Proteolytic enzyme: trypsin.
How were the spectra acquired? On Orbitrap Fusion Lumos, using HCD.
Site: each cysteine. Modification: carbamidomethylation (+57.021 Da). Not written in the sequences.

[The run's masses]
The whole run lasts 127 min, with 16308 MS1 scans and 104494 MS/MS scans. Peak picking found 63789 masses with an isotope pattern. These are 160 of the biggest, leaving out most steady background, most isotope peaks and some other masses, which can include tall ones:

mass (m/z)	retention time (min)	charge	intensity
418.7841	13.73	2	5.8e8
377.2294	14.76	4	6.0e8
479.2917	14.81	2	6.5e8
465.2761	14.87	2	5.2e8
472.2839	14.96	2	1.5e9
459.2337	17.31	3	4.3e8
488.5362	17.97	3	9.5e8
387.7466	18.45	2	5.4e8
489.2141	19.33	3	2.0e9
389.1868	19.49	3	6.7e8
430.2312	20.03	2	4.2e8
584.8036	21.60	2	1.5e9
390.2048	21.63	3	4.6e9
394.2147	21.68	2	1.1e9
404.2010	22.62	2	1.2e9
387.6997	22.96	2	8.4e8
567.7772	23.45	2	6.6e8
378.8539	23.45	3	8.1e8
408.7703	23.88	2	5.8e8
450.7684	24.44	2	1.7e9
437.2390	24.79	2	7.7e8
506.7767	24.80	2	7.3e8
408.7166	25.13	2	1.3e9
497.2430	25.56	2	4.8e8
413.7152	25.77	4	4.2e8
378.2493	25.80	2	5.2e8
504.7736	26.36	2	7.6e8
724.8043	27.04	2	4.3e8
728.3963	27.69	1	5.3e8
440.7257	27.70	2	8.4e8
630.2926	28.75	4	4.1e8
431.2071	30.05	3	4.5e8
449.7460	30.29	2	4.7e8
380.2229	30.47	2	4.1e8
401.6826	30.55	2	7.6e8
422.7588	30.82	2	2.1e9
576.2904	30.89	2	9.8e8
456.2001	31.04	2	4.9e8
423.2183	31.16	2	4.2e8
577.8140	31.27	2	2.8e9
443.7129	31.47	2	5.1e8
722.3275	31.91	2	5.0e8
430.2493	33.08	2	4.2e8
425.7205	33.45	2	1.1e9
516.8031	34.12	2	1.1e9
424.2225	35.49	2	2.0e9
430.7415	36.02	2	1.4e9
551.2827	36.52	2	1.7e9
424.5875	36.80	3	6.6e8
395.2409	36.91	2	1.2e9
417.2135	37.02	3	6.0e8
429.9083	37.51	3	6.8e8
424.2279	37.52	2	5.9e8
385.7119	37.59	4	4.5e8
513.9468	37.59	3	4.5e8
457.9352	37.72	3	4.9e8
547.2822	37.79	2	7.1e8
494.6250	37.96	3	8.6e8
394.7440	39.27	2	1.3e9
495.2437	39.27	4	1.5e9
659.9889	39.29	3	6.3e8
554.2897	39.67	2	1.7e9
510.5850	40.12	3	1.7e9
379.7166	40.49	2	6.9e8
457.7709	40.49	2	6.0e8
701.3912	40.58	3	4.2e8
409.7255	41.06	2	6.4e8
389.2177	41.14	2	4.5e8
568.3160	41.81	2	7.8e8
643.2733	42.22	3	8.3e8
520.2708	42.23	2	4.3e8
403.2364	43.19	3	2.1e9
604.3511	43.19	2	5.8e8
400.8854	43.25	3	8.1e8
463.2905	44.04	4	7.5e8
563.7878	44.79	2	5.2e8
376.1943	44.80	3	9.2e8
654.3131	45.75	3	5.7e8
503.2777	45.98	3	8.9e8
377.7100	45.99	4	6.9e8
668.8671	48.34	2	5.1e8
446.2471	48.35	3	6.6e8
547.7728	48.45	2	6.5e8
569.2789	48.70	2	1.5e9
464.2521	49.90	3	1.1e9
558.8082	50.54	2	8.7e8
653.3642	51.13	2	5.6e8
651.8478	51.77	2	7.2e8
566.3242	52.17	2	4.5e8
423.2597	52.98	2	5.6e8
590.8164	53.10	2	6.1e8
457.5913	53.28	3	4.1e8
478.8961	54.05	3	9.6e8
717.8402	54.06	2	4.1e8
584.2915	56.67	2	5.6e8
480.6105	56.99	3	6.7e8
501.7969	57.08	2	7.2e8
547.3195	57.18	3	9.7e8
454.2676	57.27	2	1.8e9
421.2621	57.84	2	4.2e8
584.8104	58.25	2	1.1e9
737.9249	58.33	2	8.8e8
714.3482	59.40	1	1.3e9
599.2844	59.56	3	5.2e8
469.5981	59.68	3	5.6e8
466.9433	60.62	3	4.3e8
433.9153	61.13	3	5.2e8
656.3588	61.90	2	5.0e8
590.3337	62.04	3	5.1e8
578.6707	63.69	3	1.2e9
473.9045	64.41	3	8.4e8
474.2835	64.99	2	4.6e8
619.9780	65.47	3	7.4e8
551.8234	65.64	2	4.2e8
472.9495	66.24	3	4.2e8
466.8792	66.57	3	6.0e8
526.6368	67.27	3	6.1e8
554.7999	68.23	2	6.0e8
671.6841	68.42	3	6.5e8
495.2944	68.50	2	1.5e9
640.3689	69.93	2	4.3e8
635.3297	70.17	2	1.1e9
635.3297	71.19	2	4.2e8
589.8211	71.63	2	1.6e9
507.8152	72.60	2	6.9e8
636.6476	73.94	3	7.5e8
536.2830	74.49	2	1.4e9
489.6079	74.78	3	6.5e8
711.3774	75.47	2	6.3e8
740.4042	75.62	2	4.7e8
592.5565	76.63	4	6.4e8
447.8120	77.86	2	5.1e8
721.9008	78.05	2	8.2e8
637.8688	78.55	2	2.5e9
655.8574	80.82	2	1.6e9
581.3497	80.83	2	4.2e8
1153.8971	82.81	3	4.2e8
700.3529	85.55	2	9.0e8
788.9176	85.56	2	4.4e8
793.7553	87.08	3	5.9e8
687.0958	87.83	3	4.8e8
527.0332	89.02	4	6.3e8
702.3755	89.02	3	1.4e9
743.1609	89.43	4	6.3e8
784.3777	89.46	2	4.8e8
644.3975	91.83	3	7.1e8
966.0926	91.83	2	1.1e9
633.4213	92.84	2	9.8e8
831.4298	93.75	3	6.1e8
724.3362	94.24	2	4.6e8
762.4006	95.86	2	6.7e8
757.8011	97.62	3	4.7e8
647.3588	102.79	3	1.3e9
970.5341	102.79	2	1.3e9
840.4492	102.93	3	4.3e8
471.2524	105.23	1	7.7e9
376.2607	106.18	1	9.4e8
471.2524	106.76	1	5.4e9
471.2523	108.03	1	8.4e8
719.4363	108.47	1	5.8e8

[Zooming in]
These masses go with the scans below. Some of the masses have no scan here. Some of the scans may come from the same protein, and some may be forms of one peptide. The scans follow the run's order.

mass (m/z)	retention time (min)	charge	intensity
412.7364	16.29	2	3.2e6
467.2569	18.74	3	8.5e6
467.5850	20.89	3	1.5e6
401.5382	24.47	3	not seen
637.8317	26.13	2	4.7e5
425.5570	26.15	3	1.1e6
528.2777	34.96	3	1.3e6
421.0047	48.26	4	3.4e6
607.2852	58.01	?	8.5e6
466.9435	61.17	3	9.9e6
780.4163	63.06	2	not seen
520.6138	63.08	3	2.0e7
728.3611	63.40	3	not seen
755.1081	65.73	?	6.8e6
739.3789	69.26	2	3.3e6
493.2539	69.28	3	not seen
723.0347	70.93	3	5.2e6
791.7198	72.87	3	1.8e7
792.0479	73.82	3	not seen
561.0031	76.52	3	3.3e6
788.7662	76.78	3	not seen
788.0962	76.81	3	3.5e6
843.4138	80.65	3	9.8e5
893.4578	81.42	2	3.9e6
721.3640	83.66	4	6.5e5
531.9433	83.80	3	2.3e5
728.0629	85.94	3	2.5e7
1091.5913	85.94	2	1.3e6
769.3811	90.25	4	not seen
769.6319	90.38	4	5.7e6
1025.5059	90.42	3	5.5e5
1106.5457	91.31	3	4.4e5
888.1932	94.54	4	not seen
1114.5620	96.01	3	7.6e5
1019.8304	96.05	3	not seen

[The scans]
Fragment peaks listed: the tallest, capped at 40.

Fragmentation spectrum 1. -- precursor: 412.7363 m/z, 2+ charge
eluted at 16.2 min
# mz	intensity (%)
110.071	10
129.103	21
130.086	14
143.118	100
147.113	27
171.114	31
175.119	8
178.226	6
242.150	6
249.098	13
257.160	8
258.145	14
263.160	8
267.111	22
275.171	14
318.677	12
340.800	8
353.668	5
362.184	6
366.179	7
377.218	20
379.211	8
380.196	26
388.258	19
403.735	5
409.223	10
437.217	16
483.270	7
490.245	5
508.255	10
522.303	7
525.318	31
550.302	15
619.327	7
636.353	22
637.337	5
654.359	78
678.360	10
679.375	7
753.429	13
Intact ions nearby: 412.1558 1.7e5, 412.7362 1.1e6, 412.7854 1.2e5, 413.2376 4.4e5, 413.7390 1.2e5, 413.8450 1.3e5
Ions assigned:
H immonium: 110.071
y1-H2O: 129.103
y1-NH3: 130.086
a2: 143.118
y1: 147.113
b2: 171.114
int(IQ): 242.150
int(EH-H2O): 249.098
y2-H2O: 257.160
y2-NH3: 258.145
y4(2+): 263.160
int(EH): 267.111
y2: 275.171
y5-H2O(2+): 318.677
int(EHI-H2O): 362.184
int(VEH): 366.179
y6(2+): 377.218
int(HIQ): 379.211
int(EHI): 380.196
y3: 388.258
precursor-H2O(2+): 403.735
a4: 409.223
b4: 437.217
int(EHIQ): 508.255
a5: 522.303
y4: 525.318
b5: 550.302
y5-H2O: 636.353
y5-NH3: 637.337
y5: 654.359
b6: 678.360
y6: 753.429
Sequence: AVEHIQK (secure, 99%)

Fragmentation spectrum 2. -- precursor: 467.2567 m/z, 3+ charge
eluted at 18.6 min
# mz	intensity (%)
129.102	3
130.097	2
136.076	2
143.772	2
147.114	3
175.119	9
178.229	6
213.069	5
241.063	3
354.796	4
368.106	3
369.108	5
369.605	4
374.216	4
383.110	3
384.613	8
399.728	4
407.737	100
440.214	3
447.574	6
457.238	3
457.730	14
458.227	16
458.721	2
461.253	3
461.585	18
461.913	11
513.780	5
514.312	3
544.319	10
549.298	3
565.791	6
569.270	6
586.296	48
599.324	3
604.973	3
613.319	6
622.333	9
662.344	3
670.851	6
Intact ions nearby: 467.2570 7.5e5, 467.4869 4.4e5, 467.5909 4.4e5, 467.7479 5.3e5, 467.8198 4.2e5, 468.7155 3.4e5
Ions assigned:
y1: 175.119
y3: 374.216
y7(2+): 407.737
b8(2+): 457.238
precursor-H2O(3+): 461.253
precursor-NH3(3+): 461.585
b9(2+): 513.780
y5: 544.319
b10(2+): 549.298
y10(2+): 565.791
b5-NH3: 569.270
b5: 586.296
b11(2+): 613.319
y11(2+): 622.333
Sequence: RLSNDNRGIAQR (secure, 99%)

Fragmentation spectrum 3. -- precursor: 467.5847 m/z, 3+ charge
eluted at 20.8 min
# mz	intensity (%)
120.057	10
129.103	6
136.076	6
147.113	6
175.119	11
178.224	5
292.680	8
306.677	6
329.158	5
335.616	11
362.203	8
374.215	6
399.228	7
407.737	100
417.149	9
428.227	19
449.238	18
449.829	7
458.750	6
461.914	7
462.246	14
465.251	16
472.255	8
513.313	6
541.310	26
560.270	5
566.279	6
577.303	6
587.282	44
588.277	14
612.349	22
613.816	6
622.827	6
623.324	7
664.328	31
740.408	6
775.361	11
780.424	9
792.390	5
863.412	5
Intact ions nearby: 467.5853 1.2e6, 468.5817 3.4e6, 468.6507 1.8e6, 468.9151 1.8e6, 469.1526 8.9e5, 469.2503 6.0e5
Compared with scan 2, this peptide measures about 0.98 Da heavier. Shared peaks include scan 2's y1, y3 and y7(2+). Moved by the same mass, divided by the ion's charge: scan 2's b5 to 587.282, b11(2+) to 613.816, y10(2+) to 566.279, y11(2+) to 622.827.
Ions assigned:
y1: 175.119
y3: 374.215
y7-NH3(2+): 399.228
y7(2+): 407.737
precursor-NH3(3+): 461.914
y8(2+): 465.251
b4: 472.255
y10(2+): 566.279
b5: 587.282
b11(2+): 613.816
y11(2+): 622.827
y11(2+) iso1: 623.324
Sequence: RLSN[Deamidated]DNRGIAQR (secure, 98%)

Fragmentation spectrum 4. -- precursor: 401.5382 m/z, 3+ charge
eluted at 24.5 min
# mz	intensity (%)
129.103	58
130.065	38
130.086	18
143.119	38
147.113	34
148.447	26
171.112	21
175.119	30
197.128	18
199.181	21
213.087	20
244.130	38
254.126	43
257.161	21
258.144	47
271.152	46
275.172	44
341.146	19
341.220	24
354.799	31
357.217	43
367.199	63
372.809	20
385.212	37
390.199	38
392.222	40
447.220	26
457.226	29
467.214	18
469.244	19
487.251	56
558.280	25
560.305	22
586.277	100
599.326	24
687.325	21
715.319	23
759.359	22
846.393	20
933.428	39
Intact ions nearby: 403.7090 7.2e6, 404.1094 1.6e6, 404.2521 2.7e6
Ions assigned:
a2: 143.119
b2: 171.112
y1: 175.119
b4: 357.217
y8(2+): 467.214
y5: 599.326
y6: 759.359
y7: 846.393
y8: 933.428
Sequence: VAVSSCSSHIR (secure, 99%)

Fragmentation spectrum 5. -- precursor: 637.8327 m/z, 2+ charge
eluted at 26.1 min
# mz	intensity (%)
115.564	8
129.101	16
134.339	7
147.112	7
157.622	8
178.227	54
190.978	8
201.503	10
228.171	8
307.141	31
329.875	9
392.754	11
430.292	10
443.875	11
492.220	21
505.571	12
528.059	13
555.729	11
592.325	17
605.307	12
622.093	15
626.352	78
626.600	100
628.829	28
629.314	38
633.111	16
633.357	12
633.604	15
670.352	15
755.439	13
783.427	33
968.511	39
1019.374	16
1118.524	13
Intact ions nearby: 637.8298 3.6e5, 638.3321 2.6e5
Ions assigned:
y1-H2O: 129.101
y1: 147.112
y2: 307.141
y4: 492.220
y5: 605.307
precursor-H2O(2+): 628.829
precursor-NH3(2+): 629.314
b6: 670.352
a7: 755.439
b7: 783.427
b9: 968.511
Sequence: RPSETVIGQCK (probable, 90%)

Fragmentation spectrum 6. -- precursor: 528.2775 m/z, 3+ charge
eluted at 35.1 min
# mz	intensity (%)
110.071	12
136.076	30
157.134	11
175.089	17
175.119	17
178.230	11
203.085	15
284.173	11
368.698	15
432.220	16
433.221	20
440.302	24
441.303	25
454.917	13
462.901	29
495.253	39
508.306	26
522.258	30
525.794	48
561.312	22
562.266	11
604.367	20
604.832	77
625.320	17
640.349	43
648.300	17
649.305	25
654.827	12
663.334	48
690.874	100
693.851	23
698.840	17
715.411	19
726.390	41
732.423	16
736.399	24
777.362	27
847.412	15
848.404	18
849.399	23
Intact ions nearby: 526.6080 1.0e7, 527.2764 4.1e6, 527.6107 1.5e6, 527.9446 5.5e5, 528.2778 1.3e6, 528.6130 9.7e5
Ions assigned:
a2: 175.089
y1: 175.119
b2: 203.085
y10(2+): 525.794
y11(2+): 561.312
y12(2+): 604.832
y13(2+): 640.349
y14(2+): 690.874
y15(2+): 726.390
Sequence: MATASAPGRPGPNSLR (secure, 99%)

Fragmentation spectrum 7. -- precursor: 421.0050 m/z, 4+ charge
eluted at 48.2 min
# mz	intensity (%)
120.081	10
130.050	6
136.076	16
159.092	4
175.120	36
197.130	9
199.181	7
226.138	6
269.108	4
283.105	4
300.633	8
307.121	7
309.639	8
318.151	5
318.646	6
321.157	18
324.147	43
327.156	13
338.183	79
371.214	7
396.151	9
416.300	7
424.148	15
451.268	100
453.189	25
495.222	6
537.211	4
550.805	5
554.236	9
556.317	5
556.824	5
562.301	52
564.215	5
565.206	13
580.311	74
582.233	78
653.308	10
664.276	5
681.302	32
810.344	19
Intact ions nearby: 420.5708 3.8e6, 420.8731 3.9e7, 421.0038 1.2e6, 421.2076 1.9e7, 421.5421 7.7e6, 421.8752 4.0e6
Ions assigned: none
Sequence: not identified

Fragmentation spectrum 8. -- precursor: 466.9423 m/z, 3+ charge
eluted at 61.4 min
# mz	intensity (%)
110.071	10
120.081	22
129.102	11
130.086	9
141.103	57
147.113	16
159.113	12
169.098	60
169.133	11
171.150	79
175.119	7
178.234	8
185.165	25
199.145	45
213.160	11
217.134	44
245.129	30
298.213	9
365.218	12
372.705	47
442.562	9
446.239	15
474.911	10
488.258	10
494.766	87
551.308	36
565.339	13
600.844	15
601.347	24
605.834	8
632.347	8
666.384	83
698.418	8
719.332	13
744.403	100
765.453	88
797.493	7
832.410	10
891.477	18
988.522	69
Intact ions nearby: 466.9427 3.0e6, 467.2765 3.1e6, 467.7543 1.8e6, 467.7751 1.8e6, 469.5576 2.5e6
Ions assigned:
F immonium: 120.081
a2: 171.150
y1: 175.119
int(VL-CO): 185.165
b2: 199.145
int(VL): 213.160
int(PF-CO): 217.134
int(PF): 245.129
b3: 298.213
y6(2+): 372.705
y7(2+): 446.239
y8(2+): 494.766
y9(2+): 551.308
y10(2+): 600.844
y6: 744.403
y7: 891.477
y8: 988.522
Sequence: VVVLPFPSKEQR (secure, 99%)
Probable second peptide in the scan: LRLDSIVIQQGR (3+), giving y4 488.258, y5 601.347, b6 698.418, b7 797.493

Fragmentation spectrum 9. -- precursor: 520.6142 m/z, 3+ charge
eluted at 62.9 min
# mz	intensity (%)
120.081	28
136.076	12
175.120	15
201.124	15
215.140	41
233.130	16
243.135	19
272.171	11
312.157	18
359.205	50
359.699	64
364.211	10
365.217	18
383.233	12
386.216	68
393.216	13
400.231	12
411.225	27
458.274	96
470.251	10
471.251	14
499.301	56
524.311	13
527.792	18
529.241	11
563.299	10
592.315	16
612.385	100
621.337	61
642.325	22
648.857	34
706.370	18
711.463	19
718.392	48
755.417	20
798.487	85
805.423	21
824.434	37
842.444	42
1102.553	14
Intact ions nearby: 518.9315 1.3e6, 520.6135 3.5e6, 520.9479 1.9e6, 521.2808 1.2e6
Ions assigned:
Y immonium: 136.076
y1: 175.120
a2: 201.124
y2: 272.171
y3: 359.205
y6(2+): 359.699
y4: 458.274
b8(2+): 470.251
b4: 529.241
b10-H2O(2+): 592.315
y5: 621.337
b5: 642.325
y6: 718.392
b6: 755.417
y7: 805.423
b7-H2O: 824.434
b7: 842.444
b9: 1102.553
Sequence: VEYHLLSPYVSPR (secure, 99%)
Probable second peptide in the scan: ELSVLLPNR (2+), giving b2 243.135, y3 386.216, y4 499.301, y5 612.385, y7 798.487

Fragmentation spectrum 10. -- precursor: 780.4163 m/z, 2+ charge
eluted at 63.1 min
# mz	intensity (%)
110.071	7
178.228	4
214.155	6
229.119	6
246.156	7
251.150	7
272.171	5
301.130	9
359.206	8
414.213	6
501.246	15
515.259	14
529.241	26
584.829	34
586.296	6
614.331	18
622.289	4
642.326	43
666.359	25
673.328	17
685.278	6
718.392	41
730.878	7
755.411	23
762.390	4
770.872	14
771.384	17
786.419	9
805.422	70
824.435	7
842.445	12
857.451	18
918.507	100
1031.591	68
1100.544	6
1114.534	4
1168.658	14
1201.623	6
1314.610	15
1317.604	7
Same neutral mass as scan 9, in a different charge state and at about the same time. Shared peaks include scan 9's b4, b5, b6, b7, y2, y3, y6 and y7.
Ions assigned:
H immonium: 110.071
b2: 229.119
int(HL): 251.150
y2: 272.171
int(YH): 301.130
y3: 359.206
int(YHL): 414.213
a4: 501.246
b4: 529.241
y10(2+): 584.829
a5: 614.331
b5: 642.326
y11(2+): 666.359
y6: 718.392
y12(2+): 730.878
b6: 755.411
y7: 805.422
b7-H2O: 824.435
b7: 842.445
y8: 918.507
y9: 1031.591
y10: 1168.658
b10: 1201.623
Sequence: VEYHLLSPYVSPR (secure, 99%)

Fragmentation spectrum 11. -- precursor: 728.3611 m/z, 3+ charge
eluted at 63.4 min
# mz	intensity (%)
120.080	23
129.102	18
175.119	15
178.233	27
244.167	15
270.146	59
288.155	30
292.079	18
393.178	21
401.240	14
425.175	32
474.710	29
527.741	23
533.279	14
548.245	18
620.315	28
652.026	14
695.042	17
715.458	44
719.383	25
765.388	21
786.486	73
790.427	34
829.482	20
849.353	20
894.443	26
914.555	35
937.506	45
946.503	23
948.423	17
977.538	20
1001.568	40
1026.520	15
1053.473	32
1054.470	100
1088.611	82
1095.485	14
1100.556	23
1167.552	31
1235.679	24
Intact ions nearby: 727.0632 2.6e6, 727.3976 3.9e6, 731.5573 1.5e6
Ions assigned:
F immonium: 120.080
y1: 175.119
b2: 292.079
b8(2+): 425.175
b9(2+): 474.710
b10(2+): 548.245
y6: 715.458
y7: 786.486
b8: 849.353
y8: 914.555
y18-H2O(2+): 937.506
y18(2+): 946.503
b9: 948.423
y9: 1001.568
y19(2+): 1026.520
y10: 1088.611
b10: 1095.485
y11: 1235.679
Sequence: MCGKPAGM[Oxidation]VFSSQANTLLVR (probable, 90%)

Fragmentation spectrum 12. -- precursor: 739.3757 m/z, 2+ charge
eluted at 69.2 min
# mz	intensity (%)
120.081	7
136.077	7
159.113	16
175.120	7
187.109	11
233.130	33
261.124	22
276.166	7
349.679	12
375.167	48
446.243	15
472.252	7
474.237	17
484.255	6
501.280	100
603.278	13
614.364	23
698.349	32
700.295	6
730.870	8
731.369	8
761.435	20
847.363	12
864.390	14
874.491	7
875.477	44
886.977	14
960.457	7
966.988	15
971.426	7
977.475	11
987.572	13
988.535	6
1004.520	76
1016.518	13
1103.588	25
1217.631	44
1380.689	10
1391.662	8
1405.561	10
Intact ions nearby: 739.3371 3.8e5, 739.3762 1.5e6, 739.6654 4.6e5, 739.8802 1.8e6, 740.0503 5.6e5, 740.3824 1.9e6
Ions assigned:
F immonium: 120.081
Y immonium: 136.077
y1: 175.120
a2: 233.130
b2: 261.124
y2: 276.166
b3: 375.167
a4: 446.243
b4: 474.237
y4-NH3: 484.255
y4: 501.280
b5: 603.278
y5: 614.364
b6-NH3: 700.295
precursor-NH3(2+): 730.870
precursor-NH3(2+) iso1: 731.369
y6: 761.435
b7-NH3: 847.363
b7: 864.390
y7: 875.477
b8-NH3: 960.457
b8: 977.475
y8: 1004.520
y9: 1103.588
y10: 1217.631
y11: 1380.689
Sequence: PYNVENFIPQTR (secure, 99%)

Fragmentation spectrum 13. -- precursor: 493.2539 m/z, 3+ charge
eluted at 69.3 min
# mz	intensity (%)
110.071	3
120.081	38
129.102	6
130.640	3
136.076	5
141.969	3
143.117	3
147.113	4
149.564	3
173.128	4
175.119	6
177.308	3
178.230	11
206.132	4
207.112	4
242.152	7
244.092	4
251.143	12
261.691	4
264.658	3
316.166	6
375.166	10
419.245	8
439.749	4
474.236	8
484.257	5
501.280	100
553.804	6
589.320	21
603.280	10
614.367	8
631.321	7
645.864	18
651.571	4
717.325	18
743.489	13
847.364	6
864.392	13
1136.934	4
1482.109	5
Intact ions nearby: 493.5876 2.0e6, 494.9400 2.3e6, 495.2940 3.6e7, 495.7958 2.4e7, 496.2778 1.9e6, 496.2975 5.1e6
The same neutral mass as scan 12, at another charge and at about the same time. Recurring here: scan 12's b3, b4, b5, b7, y1, y4 and y5.
Ions assigned:
F immonium: 120.081
Y immonium: 136.076
y1: 175.119
int(EN): 244.092
y4(2+): 251.143
b3: 375.166
b4: 474.236
y4-NH3: 484.257
y4: 501.280
b5: 603.280
y5: 614.367
b6: 717.325
b7-NH3: 847.364
b7: 864.392
Sequence: PYNVENFIPQTR (secure, 99%)

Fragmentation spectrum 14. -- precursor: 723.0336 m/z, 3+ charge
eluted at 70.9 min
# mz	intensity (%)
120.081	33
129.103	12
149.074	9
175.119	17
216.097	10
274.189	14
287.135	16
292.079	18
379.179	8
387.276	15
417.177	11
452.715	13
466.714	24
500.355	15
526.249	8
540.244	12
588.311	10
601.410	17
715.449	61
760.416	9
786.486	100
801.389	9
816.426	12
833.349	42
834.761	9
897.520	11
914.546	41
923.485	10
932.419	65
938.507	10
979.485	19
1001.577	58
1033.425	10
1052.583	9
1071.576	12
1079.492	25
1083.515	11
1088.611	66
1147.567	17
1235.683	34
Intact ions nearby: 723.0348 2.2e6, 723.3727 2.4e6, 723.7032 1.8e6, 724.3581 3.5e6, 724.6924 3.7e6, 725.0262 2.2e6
Relative to scan 11, the neutral mass is about 15.98 Da lighter. Shared peaks include scan 11's b2, y1, y6, y7, y8, y9, y10 and y11. Moved by the same mass, divided by the ion's charge: that scan's b8(2+) to 417.177, b9(2+) to 466.714, b10 to 1079.492, b10(2+) to 540.244, y18(2+) to 938.507.
Ions assigned:
F immonium: 120.081
y1: 175.119
int(SQ): 216.097
y2: 274.189
int(SQA): 287.135
b2: 292.079
y3: 387.276
b8(2+): 417.177
b9(2+): 466.714
y4: 500.355
b10(2+): 540.244
y5: 601.410
y6: 715.449
y7: 786.486
b8: 833.349
y8-NH3: 897.520
y8: 914.546
b9: 932.419
y18(2+): 938.507
y9: 1001.577
y10-NH3: 1071.576
b10: 1079.492
y10: 1088.611
y11: 1235.683
Sequence: MCGKPAGMVFSSQANTLLVR (secure, 99%)

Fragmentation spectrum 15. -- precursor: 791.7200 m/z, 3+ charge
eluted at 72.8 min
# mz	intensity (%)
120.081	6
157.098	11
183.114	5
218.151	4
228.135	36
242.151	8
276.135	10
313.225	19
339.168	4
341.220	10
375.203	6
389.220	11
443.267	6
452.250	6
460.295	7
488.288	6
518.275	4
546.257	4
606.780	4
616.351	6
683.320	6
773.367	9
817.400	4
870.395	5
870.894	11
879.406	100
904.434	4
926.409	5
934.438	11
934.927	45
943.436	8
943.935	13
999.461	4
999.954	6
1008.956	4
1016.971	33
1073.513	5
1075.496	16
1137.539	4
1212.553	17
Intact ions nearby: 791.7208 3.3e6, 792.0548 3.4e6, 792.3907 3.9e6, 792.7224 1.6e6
Ions assigned:
F immonium: 120.081
b2: 157.098
y2: 218.151
b3: 228.135
int(GAL): 242.151
int(FQ): 276.135
a4: 313.225
b4: 341.220
int(LFQ): 389.220
a5: 460.295
b5: 488.288
y4: 518.275
int(PDSFV): 546.257
y12(2+): 606.780
b6: 616.351
int(PDSFVH): 683.320
y15(2+): 773.367
y8: 817.400
y17-H2O(2+): 870.395
y17-NH3(2+): 870.894
y17(2+): 879.406
y9: 904.434
y18-H2O(2+): 934.438
y18-NH3(2+): 934.927
y18(2+): 943.436
y18(2+) iso1: 943.935
y19(2+): 1016.971
y20(2+): 1073.513
y11: 1075.496
y22(2+): 1137.539
y12: 1212.553
Sequence: VGALFQPDSFVHGNSGAGNNWAK (secure, 99%)

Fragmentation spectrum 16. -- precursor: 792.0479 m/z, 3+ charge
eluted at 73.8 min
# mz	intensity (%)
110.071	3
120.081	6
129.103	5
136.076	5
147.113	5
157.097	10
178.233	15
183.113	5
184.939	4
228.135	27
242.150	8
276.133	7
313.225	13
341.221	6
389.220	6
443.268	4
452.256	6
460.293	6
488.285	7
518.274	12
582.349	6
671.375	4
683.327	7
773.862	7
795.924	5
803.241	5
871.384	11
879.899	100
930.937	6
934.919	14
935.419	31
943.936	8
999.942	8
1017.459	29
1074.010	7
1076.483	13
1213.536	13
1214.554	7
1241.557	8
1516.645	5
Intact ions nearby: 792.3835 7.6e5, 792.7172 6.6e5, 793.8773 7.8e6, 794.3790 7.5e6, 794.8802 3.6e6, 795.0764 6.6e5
Relative to scan 15, the neutral mass is about 0.98 Da heavier. Recurring here: that scan's b2, b3, b4, b5 and y4. Moved by the same mass, divided by the ion's charge: scan 15's y11 to 1076.483, y12 to 1213.536, y15(2+) to 773.862, y17(2+) to 879.899, y18(2+) to 943.936.
Ions assigned:
H immonium: 110.071
F immonium: 120.081
a2: 129.103
y1: 147.113
b2: 157.097
b3: 228.135
int(GAL): 242.150
int(FQ): 276.133
a4: 313.225
b4: 341.221
int(LFQ): 389.220
a5: 460.293
b5: 488.285
y4: 518.274
y15(2+): 773.862
y17-NH3(2+): 871.384
y17(2+): 879.899
y18-H2O(2+): 934.919
y18-NH3(2+): 935.419
y18(2+): 943.936
y19(2+): 1017.459
y20(2+): 1074.010
y11: 1076.483
y12: 1213.536
Sequence: VGALFQPDSFVHGNSGAGN[Deamidated]NWAK (favoured, 65%) / VGALFQPDSFVHGN[Deamidated]SGAGNNWAK (outside chance, 20%)

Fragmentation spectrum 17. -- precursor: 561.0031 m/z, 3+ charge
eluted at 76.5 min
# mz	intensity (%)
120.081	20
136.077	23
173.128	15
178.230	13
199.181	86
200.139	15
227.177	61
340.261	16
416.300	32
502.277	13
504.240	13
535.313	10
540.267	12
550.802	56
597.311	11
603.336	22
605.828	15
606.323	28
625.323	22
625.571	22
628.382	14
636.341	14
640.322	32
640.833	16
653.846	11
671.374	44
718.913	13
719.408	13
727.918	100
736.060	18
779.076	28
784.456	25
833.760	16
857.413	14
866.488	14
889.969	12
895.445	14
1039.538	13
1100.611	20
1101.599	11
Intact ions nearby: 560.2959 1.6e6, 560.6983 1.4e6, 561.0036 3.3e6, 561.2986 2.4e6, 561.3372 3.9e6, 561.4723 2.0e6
Ions assigned:
a2: 199.181
y3-NH3(2+): 200.139
b2: 227.177
b3: 340.261
y3: 416.300
y8(2+): 502.277
y9(2+): 550.802
y10-H2O(2+): 605.828
y10-NH3(2+): 606.323
y5: 628.382
y11(2+): 671.374
y12-H2O(2+): 718.913
y12-NH3(2+): 719.408
y12(2+): 727.918
y13(2+): 784.456
y7: 866.488
Sequence: LLLIQPHHTPDLRK (secure, 99%)

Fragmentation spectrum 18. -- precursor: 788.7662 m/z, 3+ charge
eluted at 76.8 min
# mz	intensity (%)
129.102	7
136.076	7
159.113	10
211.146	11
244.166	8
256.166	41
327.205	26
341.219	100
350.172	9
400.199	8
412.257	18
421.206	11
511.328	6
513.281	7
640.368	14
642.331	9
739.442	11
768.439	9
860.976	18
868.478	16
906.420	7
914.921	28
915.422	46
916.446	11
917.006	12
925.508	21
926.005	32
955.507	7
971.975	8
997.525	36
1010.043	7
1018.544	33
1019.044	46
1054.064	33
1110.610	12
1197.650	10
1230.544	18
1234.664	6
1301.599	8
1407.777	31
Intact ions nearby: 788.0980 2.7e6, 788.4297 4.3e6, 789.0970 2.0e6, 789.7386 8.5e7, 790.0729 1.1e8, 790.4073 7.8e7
Ions assigned:
y1-H2O: 129.102
int(PL): 211.146
y2: 244.166
b3: 256.166
b4: 327.205
y3: 341.219
y4: 412.257
y5: 511.328
b5: 513.281
y6: 640.368
b6: 642.331
y7: 739.442
y14(2+): 768.439
y16(2+): 860.976
y8: 868.478
y17(2+): 925.508
y17(2+) iso1: 926.005
b9: 955.507
y9: 997.525
y18(2+): 1018.544
y18(2+) iso1: 1019.044
y19(2+): 1054.064
y10: 1110.610
y11: 1197.650
b12-H2O: 1234.664
y13: 1407.777
Sequence: AAIAWEANKPLSIEEVEVAPPK with an M+2 precursor (secure, 99%)

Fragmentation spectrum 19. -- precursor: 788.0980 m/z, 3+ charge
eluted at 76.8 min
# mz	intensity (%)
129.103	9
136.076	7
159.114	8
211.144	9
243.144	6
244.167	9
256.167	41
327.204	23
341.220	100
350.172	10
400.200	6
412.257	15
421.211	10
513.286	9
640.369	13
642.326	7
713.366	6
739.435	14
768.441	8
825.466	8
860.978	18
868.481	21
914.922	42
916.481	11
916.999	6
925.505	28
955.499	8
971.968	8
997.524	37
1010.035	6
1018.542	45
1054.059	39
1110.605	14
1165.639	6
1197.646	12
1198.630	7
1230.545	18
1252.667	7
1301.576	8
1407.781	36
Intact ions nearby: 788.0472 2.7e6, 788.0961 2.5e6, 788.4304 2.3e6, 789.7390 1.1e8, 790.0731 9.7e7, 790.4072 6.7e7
Ions assigned:
y1-H2O: 129.103
int(PL): 211.144
int(NK): 243.144
y2: 244.167
b3: 256.167
b4: 327.204
y3: 341.220
y4: 412.257
b5: 513.286
y6: 640.369
b6: 642.326
b7: 713.366
y7: 739.435
y14(2+): 768.441
y15(2+): 825.466
y16(2+): 860.978
y8: 868.481
y17-NH3(2+): 916.999
y17(2+): 925.505
b9: 955.499
y9: 997.524
y18-NH3(2+): 1010.035
y18(2+): 1018.542
y19(2+): 1054.059
y10: 1110.605
b11: 1165.639
y11: 1197.646
b12: 1252.667
y13: 1407.781
Sequence: AAIAWEANKPLSIEEVEVAPPK (secure, 99%)

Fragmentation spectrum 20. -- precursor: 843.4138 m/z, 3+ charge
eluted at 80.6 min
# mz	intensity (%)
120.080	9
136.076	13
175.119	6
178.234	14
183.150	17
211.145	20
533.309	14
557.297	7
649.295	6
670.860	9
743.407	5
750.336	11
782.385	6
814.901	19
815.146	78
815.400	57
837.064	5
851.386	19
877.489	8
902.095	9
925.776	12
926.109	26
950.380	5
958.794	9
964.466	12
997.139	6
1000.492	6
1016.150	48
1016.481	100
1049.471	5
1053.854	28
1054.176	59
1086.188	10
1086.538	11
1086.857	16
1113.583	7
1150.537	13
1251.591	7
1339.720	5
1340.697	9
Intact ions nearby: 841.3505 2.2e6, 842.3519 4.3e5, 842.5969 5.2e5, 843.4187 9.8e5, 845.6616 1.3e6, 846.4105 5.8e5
Ions assigned:
Y immonium: 136.076
y1: 175.119
b10(2+): 557.297
y5: 649.295
b7: 743.407
y6: 750.336
b14(2+): 782.385
precursor-H2O(3+): 837.064
y7: 851.386
y8: 964.466
b9: 1000.492
b10: 1113.583
y10: 1150.537
y11: 1251.591
Sequence: TGESVRLPCLYTGEITTACWGR with an M+1 precursor (probable, 90%)

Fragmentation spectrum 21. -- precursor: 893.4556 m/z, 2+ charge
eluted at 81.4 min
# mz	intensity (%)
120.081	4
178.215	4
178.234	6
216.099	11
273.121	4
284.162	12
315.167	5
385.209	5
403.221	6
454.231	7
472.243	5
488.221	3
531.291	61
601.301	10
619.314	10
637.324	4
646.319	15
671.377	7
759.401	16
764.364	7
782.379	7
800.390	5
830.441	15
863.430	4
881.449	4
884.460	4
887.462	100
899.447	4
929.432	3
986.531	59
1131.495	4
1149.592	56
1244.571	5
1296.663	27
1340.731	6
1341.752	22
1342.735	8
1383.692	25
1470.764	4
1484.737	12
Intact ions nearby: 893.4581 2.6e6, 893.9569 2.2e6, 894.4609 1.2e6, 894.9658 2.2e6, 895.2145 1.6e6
Ions assigned:
F immonium: 120.081
b3-H2O: 284.162
b4-H2O: 385.209
b4: 403.221
b5-H2O: 472.243
y5: 531.291
b6-H2O: 619.314
b6: 637.324
y6: 646.319
y7: 759.401
b7-H2O: 782.379
b7: 800.390
y8: 830.441
b8-H2O: 881.449
precursor-H2O(2+): 884.460
y9: 887.462
b8: 899.447
y10: 986.531
y11: 1149.592
y12: 1296.663
y13: 1383.692
y14: 1484.737
Sequence: STLTSFYVGALDPTASR (secure, 99%)

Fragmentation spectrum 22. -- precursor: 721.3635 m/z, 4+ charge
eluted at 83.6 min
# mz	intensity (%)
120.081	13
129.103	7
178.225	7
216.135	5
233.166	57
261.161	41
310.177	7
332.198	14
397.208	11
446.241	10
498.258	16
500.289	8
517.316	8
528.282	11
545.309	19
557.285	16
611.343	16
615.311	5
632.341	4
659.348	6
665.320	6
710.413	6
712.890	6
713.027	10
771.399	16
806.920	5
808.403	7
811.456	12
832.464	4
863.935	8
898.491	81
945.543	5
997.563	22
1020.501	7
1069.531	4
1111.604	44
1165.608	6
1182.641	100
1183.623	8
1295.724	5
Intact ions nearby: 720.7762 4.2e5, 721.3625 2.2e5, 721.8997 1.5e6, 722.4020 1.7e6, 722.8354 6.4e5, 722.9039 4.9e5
Ions assigned:
F immonium: 120.081
y8(2+): 557.285
b7: 659.348
y10(2+): 665.320
y18(3+): 713.027
y12(2+): 771.399
y13(2+): 806.920
y14(2+): 863.935
y17(2+): 1020.501
Sequence: GFGGVQISPPSENAVITDPSRPWWER (probable, 90%)

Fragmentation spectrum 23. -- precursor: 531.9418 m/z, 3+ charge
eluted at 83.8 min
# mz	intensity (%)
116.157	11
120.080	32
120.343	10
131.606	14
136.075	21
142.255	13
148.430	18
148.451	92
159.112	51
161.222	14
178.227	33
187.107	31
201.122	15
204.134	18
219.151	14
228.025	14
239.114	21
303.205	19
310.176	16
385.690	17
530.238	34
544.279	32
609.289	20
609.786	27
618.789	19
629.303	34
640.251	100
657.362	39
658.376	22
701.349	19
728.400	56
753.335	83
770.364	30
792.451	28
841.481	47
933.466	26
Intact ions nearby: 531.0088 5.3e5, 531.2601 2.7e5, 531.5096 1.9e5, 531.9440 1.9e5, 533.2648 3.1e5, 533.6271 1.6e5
Ions assigned:
F immonium: 120.080
Y immonium: 136.075
y2: 310.176
y4: 544.279
b5: 640.251
y5: 657.362
y6: 728.400
b6: 753.335
y7: 841.481
Sequence: HCLDNILALSFYK (secure, 99%)

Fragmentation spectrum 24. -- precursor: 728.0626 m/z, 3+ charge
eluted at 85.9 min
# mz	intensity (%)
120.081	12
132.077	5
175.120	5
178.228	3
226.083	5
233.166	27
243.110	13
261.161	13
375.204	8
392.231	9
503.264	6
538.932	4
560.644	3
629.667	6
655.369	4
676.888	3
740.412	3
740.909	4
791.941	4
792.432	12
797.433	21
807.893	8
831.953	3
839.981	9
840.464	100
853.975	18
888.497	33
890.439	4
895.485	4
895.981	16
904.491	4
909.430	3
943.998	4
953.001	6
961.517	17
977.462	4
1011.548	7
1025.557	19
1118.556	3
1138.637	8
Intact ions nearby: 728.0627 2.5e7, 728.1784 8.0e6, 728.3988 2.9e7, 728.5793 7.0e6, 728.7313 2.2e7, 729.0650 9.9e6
Ions assigned:
F immonium: 120.081
y1: 175.120
a2: 233.166
int(NQ): 243.110
b2: 261.161
b3: 375.204
b4: 503.264
int(PETTLL): 655.369
y11(2+): 676.888
y13(2+): 791.941
y14-NH3(2+): 831.953
y14(2+): 840.464
y7: 888.497
y15-H2O(2+): 895.485
y15-NH3(2+): 895.981
y15(2+): 904.491
y16-NH3(2+): 953.001
y16(2+): 961.517
y8: 1025.557
y9: 1138.637
Sequence: FLNQPETTLLHPIIQFDR (secure, 99%)

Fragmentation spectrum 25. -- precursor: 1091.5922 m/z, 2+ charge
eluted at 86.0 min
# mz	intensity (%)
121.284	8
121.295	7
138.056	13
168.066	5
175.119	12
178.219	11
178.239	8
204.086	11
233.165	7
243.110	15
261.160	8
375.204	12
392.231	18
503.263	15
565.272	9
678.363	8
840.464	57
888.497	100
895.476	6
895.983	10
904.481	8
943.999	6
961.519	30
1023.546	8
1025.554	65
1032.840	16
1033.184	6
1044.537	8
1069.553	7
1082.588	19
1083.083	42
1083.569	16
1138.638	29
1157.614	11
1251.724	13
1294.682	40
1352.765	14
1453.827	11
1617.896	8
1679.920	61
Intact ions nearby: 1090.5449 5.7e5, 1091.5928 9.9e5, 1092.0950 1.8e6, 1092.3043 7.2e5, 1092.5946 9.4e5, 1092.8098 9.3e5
Same neutral mass as scan 24, in a different charge state and at about the same time. Shared peaks include scan 24's b4, y1, y7, y8, y9, y14(2+), y15(2+) and y16(2+).
Ions assigned:
y1: 175.119
a2: 233.165
int(NQ): 243.110
b2: 261.160
b3: 375.204
b4: 503.263
y4: 565.272
y5: 678.363
y14(2+): 840.464
y7: 888.497
y15-H2O(2+): 895.476
y15-NH3(2+): 895.983
y15(2+): 904.481
y16(2+): 961.519
y8: 1025.554
b9: 1044.537
precursor-H2O(2+): 1082.588
precursor-NH3(2+): 1083.083
y9: 1138.638
b10: 1157.614
y10: 1251.724
b11: 1294.682
y11: 1352.765
y12: 1453.827
b14: 1617.896
y14: 1679.920
Sequence: FLNQPETTLLHPIIQFDR (secure, 99%)

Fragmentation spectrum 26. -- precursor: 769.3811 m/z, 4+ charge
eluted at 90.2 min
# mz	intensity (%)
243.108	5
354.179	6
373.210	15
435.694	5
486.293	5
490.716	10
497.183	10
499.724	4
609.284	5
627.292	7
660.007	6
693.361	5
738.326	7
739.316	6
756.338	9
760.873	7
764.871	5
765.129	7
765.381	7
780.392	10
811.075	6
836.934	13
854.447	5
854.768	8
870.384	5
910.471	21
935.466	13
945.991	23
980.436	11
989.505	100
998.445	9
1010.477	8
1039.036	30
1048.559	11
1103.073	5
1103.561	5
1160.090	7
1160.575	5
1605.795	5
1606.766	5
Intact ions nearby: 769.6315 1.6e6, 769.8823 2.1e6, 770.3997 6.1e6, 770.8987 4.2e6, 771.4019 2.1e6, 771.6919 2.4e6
Ions assigned:
int(NQ): 243.108
b4: 354.179
y3: 373.210
y4: 486.293
b5-NH3: 497.183
b6-H2O: 609.284
b6: 627.292
y16(3+): 660.007
b7-H2O: 738.326
b7-NH3: 739.316
b7: 756.338
precursor-H2O(4+): 764.871
precursor-NH3(4+): 765.129
precursor-NH3(4+) iso1: 765.381
y12(2+): 780.392
y13(2+): 836.934
y21(3+): 854.447
b8: 870.384
y14(2+): 910.471
y15(2+): 945.991
b9-H2O: 980.436
y16(2+): 989.505
b9: 998.445
y17(2+): 1039.036
y18(2+): 1103.073
y19(2+): 1160.090
Sequence: QPAGCLENQVSAFLEEICREKEIPEK (secure, 99%)

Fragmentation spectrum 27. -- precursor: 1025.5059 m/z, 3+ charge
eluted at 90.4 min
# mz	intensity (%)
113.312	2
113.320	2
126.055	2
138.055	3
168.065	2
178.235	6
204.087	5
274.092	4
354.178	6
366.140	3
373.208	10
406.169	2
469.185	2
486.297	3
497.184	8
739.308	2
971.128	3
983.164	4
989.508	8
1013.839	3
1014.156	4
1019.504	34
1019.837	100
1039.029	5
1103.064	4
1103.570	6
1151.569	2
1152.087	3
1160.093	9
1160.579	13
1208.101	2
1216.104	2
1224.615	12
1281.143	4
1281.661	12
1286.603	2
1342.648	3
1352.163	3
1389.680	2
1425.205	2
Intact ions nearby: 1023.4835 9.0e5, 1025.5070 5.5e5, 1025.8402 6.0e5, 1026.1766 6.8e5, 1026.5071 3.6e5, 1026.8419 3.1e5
Same neutral mass as scan 26, at another charge and at about the same time. Recurring here: scan 26's b4, y3, y4, y16(2+), y17(2+), y18(2+) and y19(2+).
Ions assigned:
b4: 354.178
y3: 373.208
y4: 486.297
b5-NH3: 497.184
b7-NH3: 739.308
y16(2+): 989.508
precursor-H2O(3+): 1019.504
precursor-NH3(3+): 1019.837
y17(2+): 1039.029
y18(2+): 1103.064
y18(2+) iso1: 1103.570
y19-NH3(2+): 1151.569
y19(2+): 1160.093
y20-NH3(2+): 1216.104
y20(2+): 1224.615
y21(2+): 1281.143
b22-NH3(2+): 1286.603
b23-H2O(2+): 1342.648
y22-H2O(2+): 1352.163
y23(2+): 1389.680
y24(2+): 1425.205
Sequence: QPAGCLENQVSAFLEEICREKEIPEK (probable, 90%)

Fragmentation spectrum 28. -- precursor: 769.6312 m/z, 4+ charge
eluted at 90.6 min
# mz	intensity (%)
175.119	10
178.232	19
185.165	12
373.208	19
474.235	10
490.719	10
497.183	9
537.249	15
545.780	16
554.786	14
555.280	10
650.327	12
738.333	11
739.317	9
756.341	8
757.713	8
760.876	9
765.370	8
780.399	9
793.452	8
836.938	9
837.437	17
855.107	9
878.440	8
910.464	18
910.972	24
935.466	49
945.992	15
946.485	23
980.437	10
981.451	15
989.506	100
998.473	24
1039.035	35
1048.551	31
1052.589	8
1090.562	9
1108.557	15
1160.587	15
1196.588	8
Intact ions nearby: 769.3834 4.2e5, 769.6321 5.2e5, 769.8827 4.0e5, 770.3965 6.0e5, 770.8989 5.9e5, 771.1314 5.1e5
Ions assigned:
y3: 373.208
b5-NH3: 497.183
b7-H2O: 738.333
b7-NH3: 739.317
b7: 756.341
y12(2+): 780.399
y13(2+): 836.938
y13(2+) iso1: 837.437
y14(2+): 910.464
y14(2+) iso1: 910.972
y15(2+): 945.992
b9-H2O: 980.437
y16(2+): 989.506
y17(2+): 1039.035
Sequence: QPAGCLENQVSAFLEEICREKEIPEK with an M+1 precursor (probable, 85%)

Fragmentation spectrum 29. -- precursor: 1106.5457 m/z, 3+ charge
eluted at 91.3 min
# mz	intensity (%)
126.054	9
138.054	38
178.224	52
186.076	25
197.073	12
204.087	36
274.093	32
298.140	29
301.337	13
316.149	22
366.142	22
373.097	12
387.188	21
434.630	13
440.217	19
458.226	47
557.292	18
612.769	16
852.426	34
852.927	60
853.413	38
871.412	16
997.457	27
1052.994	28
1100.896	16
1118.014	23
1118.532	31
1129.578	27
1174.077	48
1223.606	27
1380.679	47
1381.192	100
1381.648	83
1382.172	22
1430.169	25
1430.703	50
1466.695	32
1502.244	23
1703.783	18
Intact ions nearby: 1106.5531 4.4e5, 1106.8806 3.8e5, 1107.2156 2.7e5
Ions assigned:
b3-H2O: 298.140
b3: 316.149
b4: 387.188
b5-H2O: 440.217
b5: 458.226
b6: 557.292
y14(2+): 852.426
y14(2+) iso1: 852.927
b9-H2O: 853.413
b9: 871.412
y9: 1129.578
y19(2+): 1174.077
y20(2+): 1223.606
y23(2+): 1380.679
y23(2+) iso1: 1381.192
Sequence: DTVAAVGEQVLLQCEPPWGHPEPTVSWWK with an M+1 precursor (probable, 90%)

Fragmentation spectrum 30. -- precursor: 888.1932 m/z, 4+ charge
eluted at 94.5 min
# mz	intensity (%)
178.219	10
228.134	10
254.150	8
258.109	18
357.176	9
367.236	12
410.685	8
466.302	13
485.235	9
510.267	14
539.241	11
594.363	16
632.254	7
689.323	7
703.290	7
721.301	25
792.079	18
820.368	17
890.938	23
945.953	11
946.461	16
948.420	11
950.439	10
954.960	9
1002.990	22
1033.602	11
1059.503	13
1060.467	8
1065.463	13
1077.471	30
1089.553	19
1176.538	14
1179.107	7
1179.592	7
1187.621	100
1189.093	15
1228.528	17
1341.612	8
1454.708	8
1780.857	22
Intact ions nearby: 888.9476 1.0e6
Ions assigned:
int(VQ): 228.134
int(PVG): 254.150
int(QE): 258.109
int(VQE): 357.176
int(PVGL): 367.236
int(PVGLV): 466.302
y4: 510.267
int(PVGLVQ): 594.363
b6-H2O: 632.254
b7-H2O: 703.290
b7: 721.301
y21(3+): 792.079
b8: 820.368
y15(2+): 890.938
y16-H2O(2+): 945.953
y16-NH3(2+): 946.461
b9: 948.420
y7: 950.439
y16(2+): 954.960
y8: 1065.463
b10: 1077.471
y19(2+): 1089.553
b11: 1176.538
y21-NH3(2+): 1179.107
y21(2+): 1187.621
y9: 1228.528
y10: 1341.612
y11: 1454.708
y15: 1780.857
Sequence: ECVGFGAVQEVPVGLVQPASAILYDYYNPEHK (probable, 90%)

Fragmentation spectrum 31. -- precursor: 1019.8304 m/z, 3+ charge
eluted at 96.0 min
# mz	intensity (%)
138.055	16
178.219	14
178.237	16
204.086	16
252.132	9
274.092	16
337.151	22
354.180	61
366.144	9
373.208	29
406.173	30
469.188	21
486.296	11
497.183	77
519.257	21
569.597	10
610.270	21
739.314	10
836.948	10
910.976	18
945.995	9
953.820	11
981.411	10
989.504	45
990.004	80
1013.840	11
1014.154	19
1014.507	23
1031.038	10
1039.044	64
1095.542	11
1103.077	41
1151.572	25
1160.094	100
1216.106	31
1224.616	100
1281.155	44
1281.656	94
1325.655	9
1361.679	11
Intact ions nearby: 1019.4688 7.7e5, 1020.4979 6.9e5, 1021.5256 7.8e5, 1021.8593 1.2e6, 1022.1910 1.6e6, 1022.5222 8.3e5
Relative to scan 26, this peptide measures about 17.03 Da lighter. Shared peaks include that scan's y3, y4, y13(2+), y15(2+), y16(2+), y17(2+), y18(2+) and y19(2+). Shifted by that mass: scan 26's b4 to 337.151, b6 to 610.270, b7 to 739.314, b9 to 981.411.
Ions assigned:
a3: 252.132
b4: 337.151
y3: 373.208
a5: 469.188
y4: 486.296
b5: 497.183
b6: 610.270
b7: 739.314
y13(2+): 836.948
y15(2+): 945.995
b9: 981.411
y16(2+): 989.504
y16(2+) iso1: 990.004
precursor-H2O(3+): 1013.840
precursor-NH3(3+): 1014.154
y17(2+): 1039.044
y18(2+): 1103.077
y19-NH3(2+): 1151.572
y19(2+): 1160.094
y20-NH3(2+): 1216.106
y20(2+): 1224.616
y21(2+): 1281.155
y21(2+) iso1: 1281.656
Sequence: [Gln->pyro-Glu]-QPAGCLENQVSAFLEEICREKEIPEK (probable, 90%)

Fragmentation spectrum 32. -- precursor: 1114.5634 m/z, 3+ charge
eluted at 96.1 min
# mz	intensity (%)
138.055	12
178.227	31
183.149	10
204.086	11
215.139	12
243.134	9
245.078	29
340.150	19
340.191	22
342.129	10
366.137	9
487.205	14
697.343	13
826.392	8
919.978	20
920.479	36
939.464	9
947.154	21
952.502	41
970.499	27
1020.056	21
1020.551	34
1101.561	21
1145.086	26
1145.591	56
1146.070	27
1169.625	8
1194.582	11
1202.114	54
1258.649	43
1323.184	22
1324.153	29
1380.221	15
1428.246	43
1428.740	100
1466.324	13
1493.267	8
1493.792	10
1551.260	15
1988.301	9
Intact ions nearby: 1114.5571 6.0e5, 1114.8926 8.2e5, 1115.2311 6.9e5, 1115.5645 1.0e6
Ions assigned:
a2: 215.139
b2: 243.134
b3-H2O: 340.150
int(DEP): 342.129
b4: 487.205
b6: 697.343
b7: 826.392
y15(2+): 919.978
y15(2+) iso1: 920.479
b8: 939.464
y16(2+): 970.499
y18(2+): 1101.561
y19(2+): 1145.086
y19(2+) iso1: 1145.591
y9: 1169.625
y20(2+): 1202.114
y21(2+): 1258.649
y22(2+): 1323.184
y24(2+): 1428.246
y24(2+) iso1: 1428.740
Sequence: ELDEPLELNSYVTPICIADRDYTNIFLK (probable, 90%)

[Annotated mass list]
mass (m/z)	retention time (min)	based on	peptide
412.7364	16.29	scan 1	AVEHIQK
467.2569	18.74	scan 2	RLSNDNRGIAQR
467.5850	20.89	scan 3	RLSN[Deamidated]DNRGIAQR
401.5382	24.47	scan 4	VAVSSCSSHIR
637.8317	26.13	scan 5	RPSETVIGQCK
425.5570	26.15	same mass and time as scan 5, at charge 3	RPSETVIGQCK
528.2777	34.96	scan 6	MATASAPGRPGPNSLR
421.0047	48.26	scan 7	no label
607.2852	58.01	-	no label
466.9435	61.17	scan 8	VVVLPFPSKEQR
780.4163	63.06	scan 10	VEYHLLSPYVSPR
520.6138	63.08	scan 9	VEYHLLSPYVSPR
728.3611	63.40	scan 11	MCGKPAGM[Oxidation]VFSSQANTLLVR
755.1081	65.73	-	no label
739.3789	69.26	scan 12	PYNVENFIPQTR
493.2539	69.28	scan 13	PYNVENFIPQTR
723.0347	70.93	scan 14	MCGKPAGMVFSSQANTLLVR
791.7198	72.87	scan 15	VGALFQPDSFVHGNSGAGNNWAK
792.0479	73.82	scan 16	VGALFQPDSFVHGNSGAGN[Deamidated]NWAK (site uncertain)
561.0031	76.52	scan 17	LLLIQPHHTPDLRK
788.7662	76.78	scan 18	AAIAWEANKPLSIEEVEVAPPK with an M+2 precursor
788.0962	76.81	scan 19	AAIAWEANKPLSIEEVEVAPPK
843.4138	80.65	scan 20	TGESVRLPCLYTGEITTACWGR with an M+1 precursor
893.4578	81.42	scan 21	STLTSFYVGALDPTASR
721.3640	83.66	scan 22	GFGGVQISPPSENAVITDPSRPWWER
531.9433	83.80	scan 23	HCLDNILALSFYK
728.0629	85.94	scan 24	FLNQPETTLLHPIIQFDR
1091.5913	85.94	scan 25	FLNQPETTLLHPIIQFDR
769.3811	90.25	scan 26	QPAGCLENQVSAFLEEICREKEIPEK
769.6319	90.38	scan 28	QPAGCLENQVSAFLEEICREKEIPEK with an M+1 precursor
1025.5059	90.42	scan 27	QPAGCLENQVSAFLEEICREKEIPEK
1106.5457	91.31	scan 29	DTVAAVGEQVLLQCEPPWGHPEPTVSWWK with an M+1 precursor
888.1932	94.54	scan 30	ECVGFGAVQEVPVGLVQPASAILYDYYNPEHK
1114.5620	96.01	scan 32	ELDEPLELNSYVTPICIADRDYTNIFLK
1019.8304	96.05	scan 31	[Gln->pyro-Glu]-QPAGCLENQVSAFLEEICREKEIPEK